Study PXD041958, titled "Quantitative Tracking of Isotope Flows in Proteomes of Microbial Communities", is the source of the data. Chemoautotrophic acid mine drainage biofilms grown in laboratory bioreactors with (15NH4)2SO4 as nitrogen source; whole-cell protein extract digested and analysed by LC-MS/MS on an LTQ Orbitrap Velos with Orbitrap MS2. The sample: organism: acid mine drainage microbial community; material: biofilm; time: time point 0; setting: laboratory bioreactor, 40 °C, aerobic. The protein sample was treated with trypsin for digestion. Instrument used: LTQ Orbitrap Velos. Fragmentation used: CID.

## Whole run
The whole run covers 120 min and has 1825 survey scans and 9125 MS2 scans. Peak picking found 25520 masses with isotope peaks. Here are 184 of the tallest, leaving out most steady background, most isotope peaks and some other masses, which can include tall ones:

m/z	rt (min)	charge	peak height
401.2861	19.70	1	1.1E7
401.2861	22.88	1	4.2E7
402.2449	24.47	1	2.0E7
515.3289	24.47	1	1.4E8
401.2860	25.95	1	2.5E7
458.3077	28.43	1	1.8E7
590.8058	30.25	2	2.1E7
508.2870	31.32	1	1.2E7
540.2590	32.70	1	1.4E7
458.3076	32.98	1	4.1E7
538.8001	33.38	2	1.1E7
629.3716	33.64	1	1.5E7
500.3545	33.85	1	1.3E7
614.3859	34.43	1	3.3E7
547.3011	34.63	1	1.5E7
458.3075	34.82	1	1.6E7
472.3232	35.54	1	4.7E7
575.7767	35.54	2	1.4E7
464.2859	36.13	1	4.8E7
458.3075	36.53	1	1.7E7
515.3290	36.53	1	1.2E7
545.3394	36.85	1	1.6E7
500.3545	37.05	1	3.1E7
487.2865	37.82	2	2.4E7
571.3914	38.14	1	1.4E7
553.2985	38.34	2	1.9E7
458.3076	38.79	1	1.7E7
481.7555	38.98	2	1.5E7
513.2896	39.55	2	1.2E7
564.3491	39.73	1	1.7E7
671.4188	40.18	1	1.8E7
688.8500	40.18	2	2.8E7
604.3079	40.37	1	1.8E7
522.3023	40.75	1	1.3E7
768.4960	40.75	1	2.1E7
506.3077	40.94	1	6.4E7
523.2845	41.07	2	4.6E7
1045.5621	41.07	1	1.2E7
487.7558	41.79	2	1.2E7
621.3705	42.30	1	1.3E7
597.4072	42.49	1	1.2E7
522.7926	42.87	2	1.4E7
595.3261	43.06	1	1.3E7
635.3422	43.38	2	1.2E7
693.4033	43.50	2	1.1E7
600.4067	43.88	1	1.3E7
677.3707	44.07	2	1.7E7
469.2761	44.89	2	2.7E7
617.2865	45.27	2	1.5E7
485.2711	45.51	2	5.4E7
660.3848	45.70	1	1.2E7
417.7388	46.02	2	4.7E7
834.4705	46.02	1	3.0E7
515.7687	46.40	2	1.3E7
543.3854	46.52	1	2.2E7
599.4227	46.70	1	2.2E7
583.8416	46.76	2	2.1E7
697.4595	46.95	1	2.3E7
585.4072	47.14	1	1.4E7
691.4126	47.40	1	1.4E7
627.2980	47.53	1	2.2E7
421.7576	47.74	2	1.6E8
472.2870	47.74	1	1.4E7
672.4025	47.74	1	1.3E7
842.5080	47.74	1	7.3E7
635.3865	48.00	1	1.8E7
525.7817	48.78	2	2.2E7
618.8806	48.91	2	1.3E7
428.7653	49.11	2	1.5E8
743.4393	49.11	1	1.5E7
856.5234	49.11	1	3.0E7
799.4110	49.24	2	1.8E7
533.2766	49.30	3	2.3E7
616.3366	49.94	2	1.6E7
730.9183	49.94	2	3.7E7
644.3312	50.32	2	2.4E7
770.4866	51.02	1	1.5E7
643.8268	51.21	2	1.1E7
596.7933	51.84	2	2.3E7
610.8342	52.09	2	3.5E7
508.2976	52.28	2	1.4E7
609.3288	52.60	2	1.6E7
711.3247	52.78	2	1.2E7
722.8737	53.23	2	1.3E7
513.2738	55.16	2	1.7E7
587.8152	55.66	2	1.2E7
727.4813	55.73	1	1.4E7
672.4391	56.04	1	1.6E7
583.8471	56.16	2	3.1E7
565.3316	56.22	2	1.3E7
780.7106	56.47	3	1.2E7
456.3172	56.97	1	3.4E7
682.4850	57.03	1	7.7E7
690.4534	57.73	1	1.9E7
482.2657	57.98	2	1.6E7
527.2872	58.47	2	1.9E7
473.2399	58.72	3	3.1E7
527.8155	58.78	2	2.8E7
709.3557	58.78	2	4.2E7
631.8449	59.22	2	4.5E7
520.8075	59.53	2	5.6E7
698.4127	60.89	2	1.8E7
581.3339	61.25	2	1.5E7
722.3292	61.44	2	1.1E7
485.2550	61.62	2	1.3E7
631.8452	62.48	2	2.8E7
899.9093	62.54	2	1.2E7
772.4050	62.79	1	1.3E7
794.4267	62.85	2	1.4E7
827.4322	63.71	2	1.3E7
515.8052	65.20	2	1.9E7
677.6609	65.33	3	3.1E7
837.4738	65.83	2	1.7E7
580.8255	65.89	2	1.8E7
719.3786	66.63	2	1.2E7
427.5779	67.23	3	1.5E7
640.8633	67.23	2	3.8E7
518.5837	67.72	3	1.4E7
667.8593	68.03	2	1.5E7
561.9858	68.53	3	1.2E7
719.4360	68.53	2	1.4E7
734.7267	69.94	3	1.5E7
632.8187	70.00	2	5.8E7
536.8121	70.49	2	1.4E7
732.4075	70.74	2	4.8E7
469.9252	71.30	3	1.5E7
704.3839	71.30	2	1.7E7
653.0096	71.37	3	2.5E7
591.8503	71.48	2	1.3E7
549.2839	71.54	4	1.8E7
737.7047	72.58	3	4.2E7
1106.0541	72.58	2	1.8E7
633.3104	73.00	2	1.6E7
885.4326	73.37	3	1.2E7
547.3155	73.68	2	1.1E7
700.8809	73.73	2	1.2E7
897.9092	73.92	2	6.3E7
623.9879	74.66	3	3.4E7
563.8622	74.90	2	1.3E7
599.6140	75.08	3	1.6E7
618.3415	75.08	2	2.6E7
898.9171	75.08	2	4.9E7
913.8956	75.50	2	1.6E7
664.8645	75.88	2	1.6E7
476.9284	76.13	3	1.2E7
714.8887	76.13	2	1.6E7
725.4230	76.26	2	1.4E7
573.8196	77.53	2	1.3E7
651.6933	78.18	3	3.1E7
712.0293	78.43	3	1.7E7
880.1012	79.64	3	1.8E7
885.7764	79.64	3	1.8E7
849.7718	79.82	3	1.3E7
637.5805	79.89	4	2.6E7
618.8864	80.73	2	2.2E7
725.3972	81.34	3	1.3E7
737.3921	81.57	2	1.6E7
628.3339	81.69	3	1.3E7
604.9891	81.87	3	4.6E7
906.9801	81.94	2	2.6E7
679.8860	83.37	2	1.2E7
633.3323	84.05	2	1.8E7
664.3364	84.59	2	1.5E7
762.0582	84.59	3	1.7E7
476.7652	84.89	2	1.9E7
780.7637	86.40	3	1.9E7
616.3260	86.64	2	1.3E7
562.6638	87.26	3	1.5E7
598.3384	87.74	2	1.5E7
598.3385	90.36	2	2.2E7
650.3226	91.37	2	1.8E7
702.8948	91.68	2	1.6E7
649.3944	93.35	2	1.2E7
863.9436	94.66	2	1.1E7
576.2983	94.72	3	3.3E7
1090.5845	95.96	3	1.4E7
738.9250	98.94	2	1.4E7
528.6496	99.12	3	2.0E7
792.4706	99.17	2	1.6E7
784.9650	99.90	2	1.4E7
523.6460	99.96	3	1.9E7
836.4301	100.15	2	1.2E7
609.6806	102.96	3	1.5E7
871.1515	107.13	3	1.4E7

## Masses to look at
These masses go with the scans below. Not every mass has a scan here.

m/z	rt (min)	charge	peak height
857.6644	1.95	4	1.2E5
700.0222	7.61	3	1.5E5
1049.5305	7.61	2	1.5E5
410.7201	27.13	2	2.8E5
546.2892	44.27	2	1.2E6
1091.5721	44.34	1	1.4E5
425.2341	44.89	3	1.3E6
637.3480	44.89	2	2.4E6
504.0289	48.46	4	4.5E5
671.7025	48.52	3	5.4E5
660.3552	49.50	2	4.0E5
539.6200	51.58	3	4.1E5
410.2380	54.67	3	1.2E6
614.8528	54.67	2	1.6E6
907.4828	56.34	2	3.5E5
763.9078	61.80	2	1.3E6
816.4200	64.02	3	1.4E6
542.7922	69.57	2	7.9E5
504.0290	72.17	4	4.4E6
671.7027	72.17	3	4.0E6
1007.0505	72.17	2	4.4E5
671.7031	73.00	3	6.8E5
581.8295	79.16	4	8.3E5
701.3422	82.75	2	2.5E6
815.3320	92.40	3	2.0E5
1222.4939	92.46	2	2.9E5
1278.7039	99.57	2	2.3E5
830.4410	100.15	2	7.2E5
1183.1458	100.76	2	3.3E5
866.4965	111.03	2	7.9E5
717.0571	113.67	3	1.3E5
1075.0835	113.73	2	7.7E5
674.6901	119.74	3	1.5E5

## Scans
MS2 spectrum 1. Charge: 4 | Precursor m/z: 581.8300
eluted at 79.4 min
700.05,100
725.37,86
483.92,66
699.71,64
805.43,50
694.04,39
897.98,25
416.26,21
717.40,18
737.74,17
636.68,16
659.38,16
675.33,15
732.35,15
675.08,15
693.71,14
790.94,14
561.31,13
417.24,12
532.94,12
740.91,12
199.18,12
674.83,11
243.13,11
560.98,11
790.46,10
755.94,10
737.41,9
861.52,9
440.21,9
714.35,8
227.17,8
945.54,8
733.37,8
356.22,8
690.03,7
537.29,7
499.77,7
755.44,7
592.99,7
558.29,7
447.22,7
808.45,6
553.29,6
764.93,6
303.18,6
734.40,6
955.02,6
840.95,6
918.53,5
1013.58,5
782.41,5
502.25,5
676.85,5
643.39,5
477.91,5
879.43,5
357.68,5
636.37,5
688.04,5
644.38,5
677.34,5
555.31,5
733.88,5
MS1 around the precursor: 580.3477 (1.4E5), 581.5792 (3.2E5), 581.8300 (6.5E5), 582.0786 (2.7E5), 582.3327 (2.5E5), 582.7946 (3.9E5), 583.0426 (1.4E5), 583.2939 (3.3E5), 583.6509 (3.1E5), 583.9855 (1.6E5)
Peak identities: 303.18 y2 +QR, 416.26 y3 +I, 643.39 y5 +NL, 699.71 y18^3, 737.41 y19^3 +I, 227.17 b2 +II, 356.22 b3 +E, 733.88 b13^2, 840.95 b15^2 +LT, 560.98 b15^3, 897.98 b16^2 +N, 636.68 b17^3 +L, 199.18 a2, 561.31 b15^3 isotope, 700.05 y18^3 isotope, 737.74 y19^3 isotope
Proposed peptide: IIEEDGDKTRIPVLTNLIQR isolated at M+1
Est. probability: 40%
Alternatives: none found

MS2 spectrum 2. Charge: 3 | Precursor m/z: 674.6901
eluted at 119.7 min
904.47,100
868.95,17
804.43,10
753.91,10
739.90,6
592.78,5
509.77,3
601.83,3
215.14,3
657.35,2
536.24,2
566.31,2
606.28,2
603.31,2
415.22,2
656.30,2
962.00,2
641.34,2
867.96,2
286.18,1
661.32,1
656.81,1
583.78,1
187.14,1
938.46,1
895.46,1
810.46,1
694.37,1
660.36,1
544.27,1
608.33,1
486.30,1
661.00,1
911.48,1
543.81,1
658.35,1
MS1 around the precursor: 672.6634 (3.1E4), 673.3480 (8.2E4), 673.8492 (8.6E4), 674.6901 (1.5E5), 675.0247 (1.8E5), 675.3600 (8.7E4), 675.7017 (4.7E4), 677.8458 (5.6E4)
Peak identities: 509.77 y9^2, 566.31 y10^2 +L, 601.83 y11^2 +A, 739.90 y13^2 +LY, 804.43 y14^2 +E, 868.95 y15^2 +E, 904.47 y16^2 +A, 603.31 y16^3, 215.14 b2 +TL, 286.18 b3 +A, 415.22 b4 +E, 544.27 b5 +E, 657.35 b6 +L, 895.46 y16-18^2, 187.14 a2
Proposed peptide: TLAEELYALGMDVLAEKR
Est. probability: 90%
Alternatives: none found

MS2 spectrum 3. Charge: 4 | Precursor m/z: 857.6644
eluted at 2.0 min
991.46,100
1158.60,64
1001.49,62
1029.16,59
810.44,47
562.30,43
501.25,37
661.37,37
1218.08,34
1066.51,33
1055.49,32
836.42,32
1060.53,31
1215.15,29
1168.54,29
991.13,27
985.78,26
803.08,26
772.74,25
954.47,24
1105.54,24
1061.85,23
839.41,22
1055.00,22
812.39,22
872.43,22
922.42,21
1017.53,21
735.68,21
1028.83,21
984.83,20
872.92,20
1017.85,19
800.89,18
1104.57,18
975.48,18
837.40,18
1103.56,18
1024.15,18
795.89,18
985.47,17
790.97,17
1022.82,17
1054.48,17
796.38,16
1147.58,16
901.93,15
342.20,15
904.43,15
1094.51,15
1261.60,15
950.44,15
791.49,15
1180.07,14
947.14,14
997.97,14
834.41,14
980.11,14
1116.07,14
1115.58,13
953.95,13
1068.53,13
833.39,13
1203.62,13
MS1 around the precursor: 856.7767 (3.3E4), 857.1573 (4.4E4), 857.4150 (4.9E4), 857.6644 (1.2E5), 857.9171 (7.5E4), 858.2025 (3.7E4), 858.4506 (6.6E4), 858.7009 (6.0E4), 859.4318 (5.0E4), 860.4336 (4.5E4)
Peak identities: 562.30 y5, 661.37 y6 +V, 800.89 y14^2, 836.42 y15^2 +A, 1054.48 y19^2, 991.13 y26^3, 1028.83 y27^3 +L, 1066.51 y28^3 +I, 342.20 b3 +IDI, 735.68 b19^3, 1168.54 b20^2 +M, 1218.08 b21^2 +V, 812.39 b21^3, 1261.60 b22^2 +S, 922.42 b24^3 +NE, 833.39 b14-18^2, 904.43 b16-18^2, 1094.51 b19-17^2, 991.46 y26^3 isotope, 1029.16 y27^3 isotope
Proposed peptide: IDILSFRENTEDSYAAIEHMVSNEVAQCLK isolated at M+2
Est. probability: 90%
Alternatives: none found

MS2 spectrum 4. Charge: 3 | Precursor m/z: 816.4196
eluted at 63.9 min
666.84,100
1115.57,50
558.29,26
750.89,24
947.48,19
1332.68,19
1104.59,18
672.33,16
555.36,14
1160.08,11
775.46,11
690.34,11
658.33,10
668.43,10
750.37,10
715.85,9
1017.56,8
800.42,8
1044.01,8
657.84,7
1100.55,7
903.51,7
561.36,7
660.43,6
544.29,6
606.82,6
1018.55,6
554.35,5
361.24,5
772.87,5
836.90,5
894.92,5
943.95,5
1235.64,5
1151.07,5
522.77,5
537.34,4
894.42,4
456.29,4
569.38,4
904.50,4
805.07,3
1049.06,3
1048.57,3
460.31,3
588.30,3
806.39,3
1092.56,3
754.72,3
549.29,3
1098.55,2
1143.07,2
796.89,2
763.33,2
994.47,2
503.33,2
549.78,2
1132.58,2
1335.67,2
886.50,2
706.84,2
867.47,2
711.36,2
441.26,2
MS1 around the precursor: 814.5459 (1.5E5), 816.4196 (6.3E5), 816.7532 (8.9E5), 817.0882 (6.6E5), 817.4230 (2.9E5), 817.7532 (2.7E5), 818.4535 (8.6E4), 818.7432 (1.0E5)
Peak identities: 361.24 y3 +LTK, 460.31 y4 +V, 561.36 y5 +T, 660.43 y6 +V, 775.46 y7 +D, 903.51 y8 +Q, 1017.56 y9 +N, 1104.59 y10 +S, 1235.64 y11 +M, 1332.68 y12 +P, 666.84 y12^2, 750.89 y14^2 +PA, 1160.08 y21^2, 800.42 b7, 947.48 b8 +F, 522.77 b9^2 +P, 1115.57 b10 +A, 558.29 b10^2, 606.82 b11^2 +P, 672.33 b12^2 +M, 715.85 b13^2 +S, 772.87 b14^2 +N, 836.90 b15^2 +Q, 894.42 b16^2 +D, 943.95 b17^2 +V, 994.47 b18^2 +T, 1044.01 b19^2 +V, 1100.55 b20^2 +L, 1151.07 b21^2 +T, 657.84 y12-18^2, 658.33 y12-17^2, 1098.55 b10-17, 549.29 b10-18^2, 549.78 b10-17^2, 706.84 b13-18^2, 894.92 b16^2 isotope
Proposed peptide: KGVEKEEFPAPMSNQDVTVLTK
Est. probability: 99%
Alternatives: none found

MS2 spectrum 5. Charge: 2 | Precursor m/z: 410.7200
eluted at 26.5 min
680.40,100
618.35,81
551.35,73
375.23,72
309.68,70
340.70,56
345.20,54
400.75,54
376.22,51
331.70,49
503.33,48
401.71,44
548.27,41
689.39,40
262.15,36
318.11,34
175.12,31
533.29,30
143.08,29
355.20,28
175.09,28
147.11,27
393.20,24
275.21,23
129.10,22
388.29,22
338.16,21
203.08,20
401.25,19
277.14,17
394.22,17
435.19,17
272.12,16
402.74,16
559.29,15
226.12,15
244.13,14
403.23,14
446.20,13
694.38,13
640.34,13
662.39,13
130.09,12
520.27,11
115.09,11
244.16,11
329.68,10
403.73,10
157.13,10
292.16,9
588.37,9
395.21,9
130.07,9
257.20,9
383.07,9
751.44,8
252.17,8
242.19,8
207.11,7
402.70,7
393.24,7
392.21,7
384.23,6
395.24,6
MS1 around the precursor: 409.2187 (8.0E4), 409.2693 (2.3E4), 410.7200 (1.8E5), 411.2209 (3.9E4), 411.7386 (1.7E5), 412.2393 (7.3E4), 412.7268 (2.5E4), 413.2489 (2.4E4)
Peak identities: 175.12 y1 +R, 262.15 y2 +S, 375.23 y3 +I, 503.33 y4 +K, 252.17 y4^2, 618.35 y5 +D, 309.68 y5^2, 689.39 y6 +A, 345.20 y6^2, 203.08 b2 +MA, 318.11 b3 +D, 446.20 b4 +K, 559.29 b5 +I, 175.09 a2, 401.71 prec-18^2
Proposed peptide: MADKISR
Est. probability: 99%
Alternatives: none found

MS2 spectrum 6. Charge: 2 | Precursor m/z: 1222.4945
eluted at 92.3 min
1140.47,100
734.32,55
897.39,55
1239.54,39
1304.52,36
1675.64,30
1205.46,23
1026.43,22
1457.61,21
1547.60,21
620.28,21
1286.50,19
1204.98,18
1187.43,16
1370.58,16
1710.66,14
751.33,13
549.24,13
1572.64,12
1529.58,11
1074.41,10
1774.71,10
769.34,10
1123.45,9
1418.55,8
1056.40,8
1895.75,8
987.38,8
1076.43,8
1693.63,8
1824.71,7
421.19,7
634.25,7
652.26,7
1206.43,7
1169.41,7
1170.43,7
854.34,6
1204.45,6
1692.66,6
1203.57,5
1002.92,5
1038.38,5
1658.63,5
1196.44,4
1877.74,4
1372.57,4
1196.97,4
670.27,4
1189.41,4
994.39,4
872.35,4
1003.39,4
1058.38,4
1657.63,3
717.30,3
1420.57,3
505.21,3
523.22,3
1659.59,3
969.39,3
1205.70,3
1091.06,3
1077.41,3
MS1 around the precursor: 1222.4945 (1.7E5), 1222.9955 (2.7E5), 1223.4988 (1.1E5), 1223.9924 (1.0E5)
Peak identities: 421.19 y3 +DMR, 549.24 y4 +Q, 620.28 y5 +A, 734.32 y6 +N, 897.39 y7 +Y, 1026.43 y8 +E, 1140.47 y9 +N, 1239.54 y10 +V, 1370.58 y11 +M, 1457.61 y12 +S, 1572.64 y13 +D, 1675.64 y14 +C, 1774.71 y15 +V, 1076.43 y18^2 +FTE, 670.27 b5, 769.34 b6 +V, 872.35 b7 +C, 987.38 b8 +D, 1074.41 b9 +S, 1304.52 b11 +MV, 1418.55 b12 +N, 1547.60 b13 +E, 1710.66 b14 +Y, 1824.71 b15 +N, 1895.75 b16 +A, 717.30 y6-17, 1123.45 y9-17, 1657.63 y14-18, 1658.63 y14-17, 994.39 y17-17^2, 523.22 b4-18, 652.26 b5-18, 751.33 b6-18, 854.34 b7-18, 1056.40 b9-18, 1187.43 b10-18, 1286.50 b11-18, 1529.58 b13-18, 1692.66 b14-18, 1693.63 b14-17, 1877.74 b16-18
Proposed peptide: EYFTEVCDSMVNEYNAQDMR
Est. probability: 99%
Alternatives: none found

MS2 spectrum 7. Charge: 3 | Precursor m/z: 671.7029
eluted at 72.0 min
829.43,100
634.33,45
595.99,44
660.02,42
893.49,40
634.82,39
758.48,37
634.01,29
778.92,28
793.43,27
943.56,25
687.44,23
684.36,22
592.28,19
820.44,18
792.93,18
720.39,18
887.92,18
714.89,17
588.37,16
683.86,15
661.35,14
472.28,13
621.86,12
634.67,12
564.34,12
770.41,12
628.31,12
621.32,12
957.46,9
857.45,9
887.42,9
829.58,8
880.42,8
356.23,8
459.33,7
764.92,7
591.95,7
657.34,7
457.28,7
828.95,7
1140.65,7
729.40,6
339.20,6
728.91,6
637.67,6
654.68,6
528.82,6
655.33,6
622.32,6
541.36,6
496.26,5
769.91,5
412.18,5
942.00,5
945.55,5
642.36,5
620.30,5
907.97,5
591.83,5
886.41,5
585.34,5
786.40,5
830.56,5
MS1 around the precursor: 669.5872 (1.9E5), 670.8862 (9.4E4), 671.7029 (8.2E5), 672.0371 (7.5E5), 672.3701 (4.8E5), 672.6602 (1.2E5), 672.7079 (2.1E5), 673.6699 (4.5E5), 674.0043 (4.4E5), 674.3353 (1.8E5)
Peak identities: 459.33 y4, 588.37 y5 +E, 687.44 y6 +V, 758.48 y7 +A, 943.56 y9 +NA, 472.28 y9^2, 528.82 y10^2 +L, 564.34 y11^2 +A, 621.86 y12^2 +D, 714.89 y14^2 +AN[+0.9840], 778.92 y15^2 +Q, 829.43 y16^2 +T, 893.49 y17^2 +K, 595.99 y17^3, 634.01 y18^3 +N, 356.23 b3 +INK, 457.28 b4 +T, 585.34 b5 +Q, 957.46 b9, 628.31 b12^2 +LNA, 769.91 y15-18^2, 770.41 y15-17^2, 820.44 y16-18^2, 942.00 y18-17^2, 339.20 b3-17, 655.33 b13-17^2
Proposed peptide: INKTQAN[+0.9840]DALNAAVEAIKK
Est. probability: 90%
Alternatives: none found

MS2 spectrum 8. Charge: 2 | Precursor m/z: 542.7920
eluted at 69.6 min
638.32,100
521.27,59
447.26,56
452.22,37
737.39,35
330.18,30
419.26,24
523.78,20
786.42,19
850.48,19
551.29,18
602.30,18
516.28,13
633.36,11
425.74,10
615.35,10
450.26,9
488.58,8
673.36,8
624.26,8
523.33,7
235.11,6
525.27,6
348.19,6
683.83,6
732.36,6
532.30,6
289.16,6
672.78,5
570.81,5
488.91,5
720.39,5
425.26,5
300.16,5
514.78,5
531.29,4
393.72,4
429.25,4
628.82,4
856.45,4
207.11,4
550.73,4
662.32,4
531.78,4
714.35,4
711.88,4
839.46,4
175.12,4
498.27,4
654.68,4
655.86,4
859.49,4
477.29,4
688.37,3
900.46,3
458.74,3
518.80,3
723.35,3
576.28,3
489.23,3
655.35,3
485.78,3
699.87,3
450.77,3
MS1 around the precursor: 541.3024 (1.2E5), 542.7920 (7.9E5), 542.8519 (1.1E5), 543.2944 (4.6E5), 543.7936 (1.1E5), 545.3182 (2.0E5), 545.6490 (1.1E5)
Peak identities: 175.12 y1 +R, 289.16 y2 +N, 452.22 y3 +Y, 551.29 y4 +V, 638.32 y5 +S, 737.39 y6 +V, 850.48 y7 +L, 425.74 y7^2, 235.11 b2 +FS, 348.19 b3 +L, 447.26 b4 +V, 633.36 b6 +SV, 330.18 b3-18, 429.25 b4-18, 516.28 b5-18, 615.35 b6-18, 207.11 a2, 419.26 a4
Proposed peptide: FSLVSVYNR
Est. probability: 99%
Alternatives: none found

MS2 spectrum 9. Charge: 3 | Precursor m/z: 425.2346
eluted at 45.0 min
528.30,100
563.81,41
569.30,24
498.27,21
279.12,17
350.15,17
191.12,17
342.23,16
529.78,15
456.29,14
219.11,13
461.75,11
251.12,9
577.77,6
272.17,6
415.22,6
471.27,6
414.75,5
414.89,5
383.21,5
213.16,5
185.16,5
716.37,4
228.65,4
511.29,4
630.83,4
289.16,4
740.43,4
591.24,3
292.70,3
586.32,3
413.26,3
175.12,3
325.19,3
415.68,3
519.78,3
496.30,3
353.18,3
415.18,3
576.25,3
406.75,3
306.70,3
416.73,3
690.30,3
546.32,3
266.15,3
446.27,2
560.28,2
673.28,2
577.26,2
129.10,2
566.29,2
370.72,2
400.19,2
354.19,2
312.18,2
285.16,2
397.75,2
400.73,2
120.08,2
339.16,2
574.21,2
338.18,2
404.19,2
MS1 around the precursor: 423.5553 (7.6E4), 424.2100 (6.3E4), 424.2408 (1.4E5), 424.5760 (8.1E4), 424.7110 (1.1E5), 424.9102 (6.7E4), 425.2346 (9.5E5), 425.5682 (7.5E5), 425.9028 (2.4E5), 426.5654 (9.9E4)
Peak identities: 175.12 y1 +R, 456.29 y4 +PLA, 228.65 y4^2, 292.70 y5^2 +K, 342.23 y6^2 +V, 406.75 y7^2 +E, 471.27 y8^2 +E, 528.30 y9^2 +N, 563.81 y10^2 +A, 219.11 b2 +FA, 591.24 b5 +NEE, 690.30 b6 +V, 397.75 y7-18^2, 519.78 y9-17^2, 574.21 b5-17, 673.28 b6-17, 191.12 a2, 120.08 immonium F
Proposed peptide: FANEEVKPLAR
Est. probability: 99%
Alternatives: none found

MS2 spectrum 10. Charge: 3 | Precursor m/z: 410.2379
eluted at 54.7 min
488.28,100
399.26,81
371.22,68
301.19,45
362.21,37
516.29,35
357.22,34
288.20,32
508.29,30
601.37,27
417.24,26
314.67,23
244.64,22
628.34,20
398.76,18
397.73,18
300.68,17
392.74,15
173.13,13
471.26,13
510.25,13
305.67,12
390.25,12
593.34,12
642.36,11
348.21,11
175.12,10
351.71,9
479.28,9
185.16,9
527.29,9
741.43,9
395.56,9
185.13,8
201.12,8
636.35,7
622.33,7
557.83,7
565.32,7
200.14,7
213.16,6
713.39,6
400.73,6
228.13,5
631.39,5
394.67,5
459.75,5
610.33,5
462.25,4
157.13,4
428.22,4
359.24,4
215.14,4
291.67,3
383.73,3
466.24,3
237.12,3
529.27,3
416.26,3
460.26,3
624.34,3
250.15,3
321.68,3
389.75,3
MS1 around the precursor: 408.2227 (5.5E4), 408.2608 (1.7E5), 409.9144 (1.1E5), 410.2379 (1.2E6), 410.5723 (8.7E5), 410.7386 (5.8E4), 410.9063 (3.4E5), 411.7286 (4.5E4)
Peak identities: 175.12 y1 +R, 288.20 y2 +L, 417.24 y3 +Q[+0.9840], 488.28 y4 +A, 244.64 y4^2, 601.37 y5 +L, 301.19 y5^2, 351.71 y6^2 +T, 565.32 y10^2, 428.22 b4, 527.29 b5 +V, 628.34 b6 +T, 314.67 b6^2, 741.43 b7 +L, 371.22 b7^2, 471.26 b9^2 +AQ[+0.9840], 610.33 b6-18, 305.67 b6-18^2, 362.21 b7-18^2, 397.73 b8-18^2, 462.25 b9-18^2, 157.13 LA-28 internal, 173.13 VT-28 internal, 185.13 LA internal, 201.12 VT internal, 215.14 TL internal
Proposed peptide: VGRDVTLAQ[+0.9840]LR
Est. probability: 98%
Alternatives: none found

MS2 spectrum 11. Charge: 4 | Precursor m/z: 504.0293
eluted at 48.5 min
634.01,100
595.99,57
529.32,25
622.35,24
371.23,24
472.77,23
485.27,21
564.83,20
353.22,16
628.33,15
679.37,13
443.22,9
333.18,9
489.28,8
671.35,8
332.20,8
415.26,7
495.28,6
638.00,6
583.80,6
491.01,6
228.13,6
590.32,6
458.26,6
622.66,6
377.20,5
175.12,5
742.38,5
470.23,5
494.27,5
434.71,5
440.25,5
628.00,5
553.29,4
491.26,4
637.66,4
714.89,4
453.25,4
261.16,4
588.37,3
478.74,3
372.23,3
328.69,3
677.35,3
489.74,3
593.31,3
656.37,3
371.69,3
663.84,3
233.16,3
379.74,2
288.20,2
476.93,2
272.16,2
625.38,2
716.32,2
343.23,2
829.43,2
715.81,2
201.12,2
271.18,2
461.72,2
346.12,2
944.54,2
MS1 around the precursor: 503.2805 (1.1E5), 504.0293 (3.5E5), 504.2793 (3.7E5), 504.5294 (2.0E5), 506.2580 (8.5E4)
Same neutral mass as scan 7, in a different charge state, but 24 min earlier. A modification may sit on another residue here, which would move the fragments between the two sites. Shared peaks include that scan's y5, y14^2, y16^2, y17^3 and y18^3.
Peak identities: 588.37 y5, 379.74 y7^2 +AV, 415.26 y8^2 +A, 944.54 y9 +N[+0.9840], 472.77 y9^2, 529.32 y10^2 +L, 353.22 y10^3, 564.83 y11^2 +A, 622.35 y12^2 +D, 679.37 y13^2 +N, 453.25 y13^3, 714.89 y14^2 +A, 476.93 y14^3, 829.43 y16^2 +TQ, 553.29 y16^3, 595.99 y17^3 +K, 634.01 y18^3 +N, 228.13 b2 +IN, 656.37 b6, 328.69 b6^2, 443.22 b8^2 +ND, 478.74 b9^2 +A, 663.84 b13^2, 371.23 y7-17^2, 440.25 b4-17, 377.20 b7-17^2, 434.71 b8-17^2, 470.23 b9-17^2
Proposed peptide: INKTQANDALN[+0.9840]AAVEAIKK
Est. probability: 99%
Alternatives: none found

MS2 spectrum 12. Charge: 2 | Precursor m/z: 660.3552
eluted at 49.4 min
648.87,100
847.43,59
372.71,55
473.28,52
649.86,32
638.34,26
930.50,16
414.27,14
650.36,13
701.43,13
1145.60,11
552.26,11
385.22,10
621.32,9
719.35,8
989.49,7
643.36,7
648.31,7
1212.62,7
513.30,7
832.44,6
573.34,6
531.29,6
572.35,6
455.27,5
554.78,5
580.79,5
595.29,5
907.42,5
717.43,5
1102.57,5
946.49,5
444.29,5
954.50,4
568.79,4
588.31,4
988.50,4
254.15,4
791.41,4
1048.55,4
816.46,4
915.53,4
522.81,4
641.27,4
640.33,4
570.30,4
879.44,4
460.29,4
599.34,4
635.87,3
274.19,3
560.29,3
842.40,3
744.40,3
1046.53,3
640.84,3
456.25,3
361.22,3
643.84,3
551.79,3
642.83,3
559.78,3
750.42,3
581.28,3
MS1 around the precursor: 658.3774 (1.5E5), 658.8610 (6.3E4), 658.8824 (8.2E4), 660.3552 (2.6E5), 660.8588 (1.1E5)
Peak identities: 274.19 y2 +VR, 473.28 y4 +QA, 588.31 y5 +D, 744.40 y6 +R, 372.71 y6^2, 560.29 y9^2 +IFD, 847.43 b7, 1046.53 b9 +QA, 1145.60 b10 +V, 455.27 y4-18, 456.25 y4-17, 570.30 y5-18, 842.40 y7-17, 988.50 y8-18, 989.49 y8-17, 1102.57 y9-17, 551.79 y9-17^2
Proposed peptide: TVIFDRDQAVR
Est. probability: 90%
Alternatives: none found

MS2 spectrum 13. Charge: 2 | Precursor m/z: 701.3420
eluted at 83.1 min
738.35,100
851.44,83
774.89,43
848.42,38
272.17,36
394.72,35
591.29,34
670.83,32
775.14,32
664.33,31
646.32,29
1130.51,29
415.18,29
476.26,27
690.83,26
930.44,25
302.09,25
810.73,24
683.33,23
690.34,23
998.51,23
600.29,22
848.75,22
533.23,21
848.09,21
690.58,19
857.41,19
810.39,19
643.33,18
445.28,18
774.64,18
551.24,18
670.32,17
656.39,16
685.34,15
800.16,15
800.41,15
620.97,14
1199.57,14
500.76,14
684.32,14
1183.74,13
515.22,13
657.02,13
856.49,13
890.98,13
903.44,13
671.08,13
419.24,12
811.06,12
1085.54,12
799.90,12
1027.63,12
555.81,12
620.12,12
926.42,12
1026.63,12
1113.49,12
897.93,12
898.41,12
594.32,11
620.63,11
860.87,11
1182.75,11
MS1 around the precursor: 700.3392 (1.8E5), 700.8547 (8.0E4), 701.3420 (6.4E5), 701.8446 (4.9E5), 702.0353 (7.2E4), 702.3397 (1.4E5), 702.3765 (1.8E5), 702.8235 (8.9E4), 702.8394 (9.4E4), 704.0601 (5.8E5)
Peak identities: 272.17 y2 +PR, 419.24 y3 +F, 476.26 y4 +G, 591.29 y5 +D, 738.35 y6 +F, 851.44 y7 +I, 998.51 y8 +F, 1085.54 y9 +S, 1199.57 y10 +N, 600.29 y10^2, 551.24 b5, 664.33 b6 +I, 926.42 b8 +FD, 1130.51 b10 +GF, 533.23 b5-18, 646.32 b6-18, 1113.49 b10-17
Proposed peptide: TTNSFIFDGFPR
Est. probability: 99%
Alternatives: none found

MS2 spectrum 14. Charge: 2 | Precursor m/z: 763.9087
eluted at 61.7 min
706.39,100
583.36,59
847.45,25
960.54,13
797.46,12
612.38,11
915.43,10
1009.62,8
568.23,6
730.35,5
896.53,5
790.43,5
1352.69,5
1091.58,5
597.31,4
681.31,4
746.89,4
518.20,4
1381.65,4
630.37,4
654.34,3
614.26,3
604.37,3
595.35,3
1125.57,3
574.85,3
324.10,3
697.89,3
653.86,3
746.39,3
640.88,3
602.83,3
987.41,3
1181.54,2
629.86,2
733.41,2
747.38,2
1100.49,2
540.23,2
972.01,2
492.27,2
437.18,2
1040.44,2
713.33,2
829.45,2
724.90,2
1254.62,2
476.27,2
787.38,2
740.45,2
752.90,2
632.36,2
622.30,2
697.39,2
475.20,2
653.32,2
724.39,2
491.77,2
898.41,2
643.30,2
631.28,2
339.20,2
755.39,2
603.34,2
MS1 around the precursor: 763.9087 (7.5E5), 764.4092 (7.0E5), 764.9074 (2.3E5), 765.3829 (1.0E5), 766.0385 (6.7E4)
Peak identities: 612.38 y5, 740.45 y6 +Q, 797.46 y7 +G, 896.53 y8 +V, 1009.62 y9 +L, 583.36 y10^2 +R, 640.88 y11^2 +D, 706.39 y12^2 +M, 518.20 b4, 631.28 b5 +L, 730.35 b6 +V, 787.38 b7 +G, 915.43 b8 +Q, 1125.57 b10 +PI, 1352.69 b12 +QV, 595.35 y5-17, 574.85 y10-17^2, 632.36 y11-17^2, 697.39 y12-18^2, 697.89 y12-17^2, 614.26 b5-17, 713.33 b6-17, 898.41 b8-17, 755.39 prec-17^2, 339.20 QPI internal
Proposed peptide: DMDRLVGQPIQVR
Est. probability: 99%
Alternatives: none found

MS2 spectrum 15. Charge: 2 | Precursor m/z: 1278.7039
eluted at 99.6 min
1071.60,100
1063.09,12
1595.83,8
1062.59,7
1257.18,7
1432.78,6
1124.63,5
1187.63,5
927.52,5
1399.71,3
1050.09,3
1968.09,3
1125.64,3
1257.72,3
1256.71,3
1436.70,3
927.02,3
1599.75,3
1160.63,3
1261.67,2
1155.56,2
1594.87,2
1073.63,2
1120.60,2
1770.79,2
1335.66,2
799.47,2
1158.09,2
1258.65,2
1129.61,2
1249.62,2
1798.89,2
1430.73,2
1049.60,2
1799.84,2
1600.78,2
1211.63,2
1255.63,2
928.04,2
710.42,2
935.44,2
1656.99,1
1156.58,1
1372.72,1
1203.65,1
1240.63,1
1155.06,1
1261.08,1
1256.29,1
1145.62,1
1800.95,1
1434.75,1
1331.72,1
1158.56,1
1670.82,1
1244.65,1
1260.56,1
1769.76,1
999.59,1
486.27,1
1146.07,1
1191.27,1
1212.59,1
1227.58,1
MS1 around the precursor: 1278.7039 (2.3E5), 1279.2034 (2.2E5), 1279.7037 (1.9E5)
Peak identities: 486.27 y4, 799.47 y7 +TVL, 1331.72 y12, 1432.78 y13 +T, 1071.60 y19^2, 1124.63 b10, 1062.59 y19-18^2, 1120.60 y20-17^2, 710.42 PIRTLE internal, 1063.09 y19-18^2 isotope
Proposed peptide: SVLDPIRTLETQGFTVTVLPVDR
Est. probability: 90%
Alternatives: none found

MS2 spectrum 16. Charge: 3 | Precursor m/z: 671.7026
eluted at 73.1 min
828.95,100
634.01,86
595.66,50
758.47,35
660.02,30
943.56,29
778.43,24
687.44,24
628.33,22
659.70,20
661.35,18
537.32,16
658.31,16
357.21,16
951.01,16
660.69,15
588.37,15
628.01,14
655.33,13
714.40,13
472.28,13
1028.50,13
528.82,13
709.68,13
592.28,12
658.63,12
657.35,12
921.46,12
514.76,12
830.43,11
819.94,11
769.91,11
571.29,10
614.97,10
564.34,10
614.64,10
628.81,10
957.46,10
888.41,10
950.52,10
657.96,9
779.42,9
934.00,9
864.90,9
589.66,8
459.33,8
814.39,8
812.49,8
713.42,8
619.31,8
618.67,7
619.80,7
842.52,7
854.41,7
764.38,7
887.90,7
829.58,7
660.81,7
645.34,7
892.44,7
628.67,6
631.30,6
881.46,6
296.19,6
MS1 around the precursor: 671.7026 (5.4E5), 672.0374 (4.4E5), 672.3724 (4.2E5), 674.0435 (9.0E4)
Same precursor as scan 7. A modification may sit on another residue here, which would move the fragments between the two sites. The peaks in common include scan 7's y5, y6, y7, y9, y9^2, y10^2, y11^2 and y18^3.
Peak identities: 459.33 y4, 588.37 y5 +E, 687.44 y6 +V, 758.47 y7 +A, 943.56 y9 +NA, 472.28 y9^2, 528.82 y10^2 +L, 564.34 y11^2 +A, 714.40 y14^2 +AND, 778.43 y15^2 +Q, 828.95 y16^2 +T, 595.66 y17^3 +K, 950.52 y18^2 +N[+0.9840], 634.01 y18^3, 357.21 b3 +IN[+0.9840]K, 657.35 b6 +TQA, 957.46 b9 +NDA, 934.00 b18^2, 812.49 y8-17, 769.91 y15-17^2, 819.94 y16-18^2, 619.31 b12-18^2, 619.80 b12-17^2, 655.33 b13-17^2, 951.01 y18^2 isotope
Proposed peptide: IN[+0.9840]KTQANDALNAAVEAIKK
Est. probability: 95%
Alternatives: none found

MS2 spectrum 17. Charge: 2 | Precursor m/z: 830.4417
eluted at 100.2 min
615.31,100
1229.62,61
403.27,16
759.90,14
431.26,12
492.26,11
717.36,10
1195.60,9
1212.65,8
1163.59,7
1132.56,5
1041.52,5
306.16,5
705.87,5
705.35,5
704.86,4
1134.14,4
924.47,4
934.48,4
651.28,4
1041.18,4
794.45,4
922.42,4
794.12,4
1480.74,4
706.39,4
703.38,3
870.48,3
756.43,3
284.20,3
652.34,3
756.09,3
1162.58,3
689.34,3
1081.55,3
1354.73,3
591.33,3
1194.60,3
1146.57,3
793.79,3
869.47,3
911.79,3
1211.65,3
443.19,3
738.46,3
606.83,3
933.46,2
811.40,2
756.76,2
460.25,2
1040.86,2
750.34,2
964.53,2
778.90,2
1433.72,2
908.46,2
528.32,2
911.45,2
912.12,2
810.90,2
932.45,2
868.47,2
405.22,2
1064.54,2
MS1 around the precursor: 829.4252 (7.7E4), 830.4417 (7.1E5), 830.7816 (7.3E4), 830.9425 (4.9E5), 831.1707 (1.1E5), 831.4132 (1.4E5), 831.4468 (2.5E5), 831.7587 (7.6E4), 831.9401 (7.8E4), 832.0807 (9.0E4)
Peak identities: 306.16 y2 +MR, 651.28 y5 +TED, 750.34 y6 +V, 922.42 y8 +TA, 1132.56 y10 +PL, 1229.62 y11 +P, 615.31 y11^2, 717.36 y13^2 +GF, 284.20 b3 +LLG, 431.26 b4 +F, 528.32 b5 +P, 738.46 b7 +PL, 1354.73 b13, 403.27 a4
Proposed peptide: LLGFPPLTAVTEDMR
Est. probability: 99%
Alternatives: none found

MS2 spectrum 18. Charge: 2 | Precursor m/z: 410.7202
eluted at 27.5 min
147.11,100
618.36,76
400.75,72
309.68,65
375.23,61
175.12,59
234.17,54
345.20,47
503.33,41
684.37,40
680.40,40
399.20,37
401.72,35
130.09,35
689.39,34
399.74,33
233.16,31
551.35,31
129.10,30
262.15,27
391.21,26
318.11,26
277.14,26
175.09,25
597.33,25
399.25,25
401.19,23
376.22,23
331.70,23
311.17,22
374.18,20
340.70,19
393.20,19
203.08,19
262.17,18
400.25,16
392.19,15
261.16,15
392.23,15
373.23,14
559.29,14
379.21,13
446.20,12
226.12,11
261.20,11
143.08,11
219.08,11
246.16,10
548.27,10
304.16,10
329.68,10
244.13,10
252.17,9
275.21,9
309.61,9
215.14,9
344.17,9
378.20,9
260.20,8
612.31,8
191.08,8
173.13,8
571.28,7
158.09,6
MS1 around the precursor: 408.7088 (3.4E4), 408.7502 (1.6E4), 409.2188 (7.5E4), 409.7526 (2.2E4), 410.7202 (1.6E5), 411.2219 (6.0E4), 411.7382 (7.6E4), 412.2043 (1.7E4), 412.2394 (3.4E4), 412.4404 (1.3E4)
Same precursor as scan 5. The peaks in common include scan 5's y1, y3, y4, y4^2, y5, y5^2, y6 and y6^2.
Peak identities: 175.12 y1 +R, 375.23 y3 +IS, 503.33 y4 +K, 252.17 y4^2, 618.36 y5 +D, 309.68 y5^2, 689.39 y6 +A, 345.20 y6^2, 203.08 b2 +MA, 318.11 b3 +D, 446.20 b4 +K, 559.29 b5 +I, 158.09 y1-17, 175.09 a2, 401.72 prec-18^2
Proposed peptide: MADKISR
Est. probability: 98%
Alternatives: none found

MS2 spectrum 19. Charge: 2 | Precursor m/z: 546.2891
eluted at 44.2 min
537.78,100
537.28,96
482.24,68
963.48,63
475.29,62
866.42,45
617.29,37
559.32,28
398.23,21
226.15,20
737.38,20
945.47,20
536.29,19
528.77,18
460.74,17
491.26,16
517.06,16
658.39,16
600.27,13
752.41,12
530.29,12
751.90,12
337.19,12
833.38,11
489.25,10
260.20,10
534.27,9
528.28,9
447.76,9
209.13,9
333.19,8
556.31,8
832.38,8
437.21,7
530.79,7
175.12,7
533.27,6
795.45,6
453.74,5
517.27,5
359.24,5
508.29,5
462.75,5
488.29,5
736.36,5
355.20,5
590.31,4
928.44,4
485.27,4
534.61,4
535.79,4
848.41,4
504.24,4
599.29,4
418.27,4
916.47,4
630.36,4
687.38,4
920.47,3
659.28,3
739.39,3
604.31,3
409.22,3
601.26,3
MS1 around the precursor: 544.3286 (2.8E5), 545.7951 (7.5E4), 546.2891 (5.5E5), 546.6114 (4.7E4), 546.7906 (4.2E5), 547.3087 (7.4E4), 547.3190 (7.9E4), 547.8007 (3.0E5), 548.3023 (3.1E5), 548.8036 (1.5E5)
Peak identities: 260.20 y2 +LK, 475.29 y4 +TN, 590.31 y5 +D, 737.38 y6 +F, 866.42 y7 +E, 963.48 y8 +P, 482.24 y8^2, 226.15 b2 +KP, 355.20 b3 +E, 617.29 b5 +FD, 832.38 b7 +TN, 945.47 b8 +L, 848.41 y7-18, 209.13 b2-17, 337.19 b3-18, 599.29 b5-18, 600.27 b5-17, 928.44 b8-17, 537.28 prec-18^2, 537.78 prec-17^2
Proposed peptide: KPEFDTNLK
Est. probability: 99%
Alternatives: none found

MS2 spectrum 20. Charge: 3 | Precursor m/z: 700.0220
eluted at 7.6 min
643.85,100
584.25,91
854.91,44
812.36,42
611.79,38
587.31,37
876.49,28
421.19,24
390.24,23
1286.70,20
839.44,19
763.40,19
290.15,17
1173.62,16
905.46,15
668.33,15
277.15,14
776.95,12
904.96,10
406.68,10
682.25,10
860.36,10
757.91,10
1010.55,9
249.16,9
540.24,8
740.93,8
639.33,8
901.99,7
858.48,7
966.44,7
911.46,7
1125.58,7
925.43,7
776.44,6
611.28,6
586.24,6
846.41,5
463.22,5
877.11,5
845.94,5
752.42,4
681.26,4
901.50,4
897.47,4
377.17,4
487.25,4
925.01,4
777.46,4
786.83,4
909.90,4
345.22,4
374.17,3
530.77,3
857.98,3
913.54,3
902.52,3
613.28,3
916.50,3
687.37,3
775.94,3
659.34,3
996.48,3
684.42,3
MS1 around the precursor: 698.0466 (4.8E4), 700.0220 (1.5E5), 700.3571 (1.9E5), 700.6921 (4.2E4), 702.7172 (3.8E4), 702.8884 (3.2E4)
Peak identities: 290.15 y2 +DR, 421.19 y3 +M, 584.25 y4 +Y, 812.36 y6 +LD, 406.68 y6^2, 463.22 y7^2 +L, 996.48 y8 +A, 611.79 y10^2 +PE, 668.33 y11^2 +L, 854.91 y14^2 +PFQ[+0.9840], 911.46 y15^2 +I, 277.15 b2 +YL, 390.24 b3 +I, 763.40 b6 +PFQ[+0.9840], 876.49 b7 +L, 1173.62 b10 +PEA, 1286.70 b11 +L, 682.25 y5-17, 858.48 b7-18, 249.16 a2, 374.17 PFQ[+0.9840] internal, 487.25 IPFQ[+0.9840] internal, 639.33 PEALLD internal
Proposed peptide: YLIPFQ[+0.9840]LPEALLDYMDR
Est. probability: 98%
Alternatives: none found

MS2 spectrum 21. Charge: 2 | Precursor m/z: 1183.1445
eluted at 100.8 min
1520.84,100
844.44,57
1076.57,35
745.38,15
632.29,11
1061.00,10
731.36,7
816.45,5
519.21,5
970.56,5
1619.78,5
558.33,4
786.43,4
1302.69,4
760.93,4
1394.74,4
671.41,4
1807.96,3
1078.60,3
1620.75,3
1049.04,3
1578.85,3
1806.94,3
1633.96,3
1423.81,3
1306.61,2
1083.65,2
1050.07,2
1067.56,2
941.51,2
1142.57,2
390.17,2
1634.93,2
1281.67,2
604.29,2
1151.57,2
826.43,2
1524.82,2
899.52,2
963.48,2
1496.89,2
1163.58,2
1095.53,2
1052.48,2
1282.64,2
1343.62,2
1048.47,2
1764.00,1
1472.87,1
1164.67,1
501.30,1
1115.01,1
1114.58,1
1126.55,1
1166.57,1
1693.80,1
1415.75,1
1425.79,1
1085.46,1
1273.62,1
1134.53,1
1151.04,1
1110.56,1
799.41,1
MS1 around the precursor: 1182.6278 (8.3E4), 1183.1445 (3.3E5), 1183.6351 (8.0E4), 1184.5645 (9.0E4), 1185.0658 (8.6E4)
Peak identities: 501.30 y5, 558.33 y6 +G, 671.41 y7 +I, 786.43 y8 +D, 899.52 y9 +L, 970.56 y10 +A, 1083.65 y11 +I, 1423.81 y14 +PGW, 1520.84 y15 +P, 760.93 y15^2, 1633.96 y16 +I, 1076.57 y20^2, 731.36 b6, 844.44 b7 +I, 941.51 b8 +P, 1281.67 b11 +PGW, 1394.74 b12 +I, 1578.85 b14 +AL, 1806.94 b16 +DI, 1067.56 y20-18^2, 826.43 b7-18, 816.45 a7, 390.17 PYQ[+0.9840] internal, 519.21 PYQ[+0.9840]E internal, 632.29 PYQ[+0.9840]EI internal
Proposed peptide: IVPYQ[+0.9840]EIPPGWIALDIGPASVK isolated at M+1
Est. probability: 90%
Alternatives: none found

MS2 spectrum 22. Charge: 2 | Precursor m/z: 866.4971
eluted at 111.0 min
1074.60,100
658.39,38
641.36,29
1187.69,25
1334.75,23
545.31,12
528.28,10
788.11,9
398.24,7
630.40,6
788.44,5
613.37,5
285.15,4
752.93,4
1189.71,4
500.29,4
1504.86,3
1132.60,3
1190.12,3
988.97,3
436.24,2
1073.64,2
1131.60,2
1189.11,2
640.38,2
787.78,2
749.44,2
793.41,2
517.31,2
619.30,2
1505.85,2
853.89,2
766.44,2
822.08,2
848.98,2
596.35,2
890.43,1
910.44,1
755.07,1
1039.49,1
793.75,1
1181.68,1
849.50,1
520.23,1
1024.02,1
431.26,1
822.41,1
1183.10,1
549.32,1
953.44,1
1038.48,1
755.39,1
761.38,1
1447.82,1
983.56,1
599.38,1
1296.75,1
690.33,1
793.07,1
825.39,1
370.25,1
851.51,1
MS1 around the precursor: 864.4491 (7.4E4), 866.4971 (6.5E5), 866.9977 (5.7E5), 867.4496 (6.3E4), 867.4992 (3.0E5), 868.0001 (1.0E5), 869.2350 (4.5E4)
Peak identities: 436.24 y4, 549.32 y5 +L, 749.44 y7 +SI, 1074.60 y10 +PLN[+0.9840], 1187.69 y11 +I, 1334.75 y12 +F, 1504.86 y14 +GL, 752.93 y14^2, 285.15 b3 +NLG, 398.24 b4 +L, 545.31 b5 +F, 658.39 b6 +I, 983.56 b9 +PLN[+0.9840], 1296.75 b12 +SIL, 528.28 b5-17, 640.38 b6-18, 641.36 b6-17, 851.51 b8-17, 370.25 a4, 517.31 a5, 630.40 a6, 431.26 LGLF internal
Proposed peptide: NLGLFIPLN[+0.9840]SILTSTK
Est. probability: 95%
Alternatives: none found

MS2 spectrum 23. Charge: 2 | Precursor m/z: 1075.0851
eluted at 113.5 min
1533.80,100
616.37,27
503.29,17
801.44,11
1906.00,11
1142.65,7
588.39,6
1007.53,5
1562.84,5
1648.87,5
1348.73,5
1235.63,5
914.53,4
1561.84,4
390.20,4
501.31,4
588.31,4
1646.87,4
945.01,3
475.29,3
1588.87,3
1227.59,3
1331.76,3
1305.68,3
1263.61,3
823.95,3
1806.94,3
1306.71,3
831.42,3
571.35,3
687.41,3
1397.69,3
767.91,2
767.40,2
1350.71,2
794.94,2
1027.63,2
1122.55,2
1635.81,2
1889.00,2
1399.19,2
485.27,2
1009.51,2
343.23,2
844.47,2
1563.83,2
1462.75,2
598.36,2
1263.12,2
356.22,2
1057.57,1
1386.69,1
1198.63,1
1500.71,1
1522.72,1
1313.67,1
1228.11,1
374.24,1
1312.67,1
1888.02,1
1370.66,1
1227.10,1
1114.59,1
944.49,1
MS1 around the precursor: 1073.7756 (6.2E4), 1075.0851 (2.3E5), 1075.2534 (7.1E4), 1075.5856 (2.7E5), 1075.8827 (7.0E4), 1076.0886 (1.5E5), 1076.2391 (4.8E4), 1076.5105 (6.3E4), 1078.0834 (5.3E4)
Peak identities: 343.23 y3 +VPK, 501.31 y5 +SA, 687.41 y7 +VS, 801.44 y8 +N, 914.53 y9 +L, 1027.63 y10 +I, 1142.65 y11 +D, 1305.68 y12 +Y, 1533.80 y14 +PM, 767.40 y14^2, 1646.87 y15 +I, 823.95 y15^2, 1889.00 y17 +LE, 945.01 y17^2, 374.24 b3 +IFL, 503.29 b4 +E, 616.37 b5 +I, 844.47 b7 +PM, 1007.53 b8 +Y, 1122.55 b9 +D, 1235.63 b10 +I, 1348.73 b11 +L, 1462.75 b12 +N, 1561.84 b13 +V, 1648.87 b14 +S, 1806.94 b16 +SA, 1906.00 b17 +V, 485.27 b4-18, 598.36 b5-18, 1888.02 b17-18, 475.29 a4, 356.22 LEI internal, 390.20 FLE internal, 767.91 y14^2 isotope, 1562.84 b13 isotope
Proposed peptide: IFLEIPMYDILNVSSAVPK
Est. probability: 99%
Alternatives: none found

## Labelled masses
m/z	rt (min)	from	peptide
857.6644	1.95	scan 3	IDILSFRENTEDSYAAIEHMVSNEVAQCLK isolated at M+2
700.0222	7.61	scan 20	YLIPFQ[+0.9840]LPEALLDYMDR
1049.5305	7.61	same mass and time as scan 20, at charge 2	YLIPFQ[+0.9840]LPEALLDYMDR
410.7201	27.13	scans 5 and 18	MADKISR
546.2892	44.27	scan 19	KPEFDTNLK
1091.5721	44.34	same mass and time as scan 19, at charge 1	KPEFDTNLK
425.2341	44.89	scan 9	FANEEVKPLAR
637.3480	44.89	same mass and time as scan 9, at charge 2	FANEEVKPLAR
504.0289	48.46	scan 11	INKTQANDALN[+0.9840]AAVEAIKK
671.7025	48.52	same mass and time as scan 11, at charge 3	INKTQANDALN[+0.9840]AAVEAIKK
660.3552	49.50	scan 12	TVIFDRDQAVR
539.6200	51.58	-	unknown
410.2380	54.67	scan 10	VGRDVTLAQ[+0.9840]LR
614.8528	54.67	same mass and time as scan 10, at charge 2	VGRDVTLAQ[+0.9840]LR
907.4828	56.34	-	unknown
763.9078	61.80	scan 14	DMDRLVGQPIQVR
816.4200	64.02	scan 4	KGVEKEEFPAPMSNQDVTVLTK
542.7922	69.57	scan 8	FSLVSVYNR
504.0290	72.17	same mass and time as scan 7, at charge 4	INKTQAN[+0.9840]DALNAAVEAIKK
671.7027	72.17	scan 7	INKTQAN[+0.9840]DALNAAVEAIKK
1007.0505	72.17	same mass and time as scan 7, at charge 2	INKTQAN[+0.9840]DALNAAVEAIKK
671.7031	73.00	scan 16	IN[+0.9840]KTQANDALNAAVEAIKK
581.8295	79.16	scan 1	IIEEDGDKTRIPVLTNLIQR isolated at M+1 (only a guess)
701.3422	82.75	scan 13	TTNSFIFDGFPR
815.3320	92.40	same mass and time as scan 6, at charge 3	EYFTEVCDSMVNEYNAQDMR
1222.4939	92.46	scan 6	EYFTEVCDSMVNEYNAQDMR
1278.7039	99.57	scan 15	SVLDPIRTLETQGFTVTVLPVDR
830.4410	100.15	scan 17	LLGFPPLTAVTEDMR
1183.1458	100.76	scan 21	IVPYQ[+0.9840]EIPPGWIALDIGPASVK isolated at M+1
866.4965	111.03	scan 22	NLGLFIPLN[+0.9840]SILTSTK
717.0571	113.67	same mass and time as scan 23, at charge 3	IFLEIPMYDILNVSSAVPK
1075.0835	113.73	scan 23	IFLEIPMYDILNVSSAVPK
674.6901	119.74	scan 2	TLAEELYALGMDVLAEKR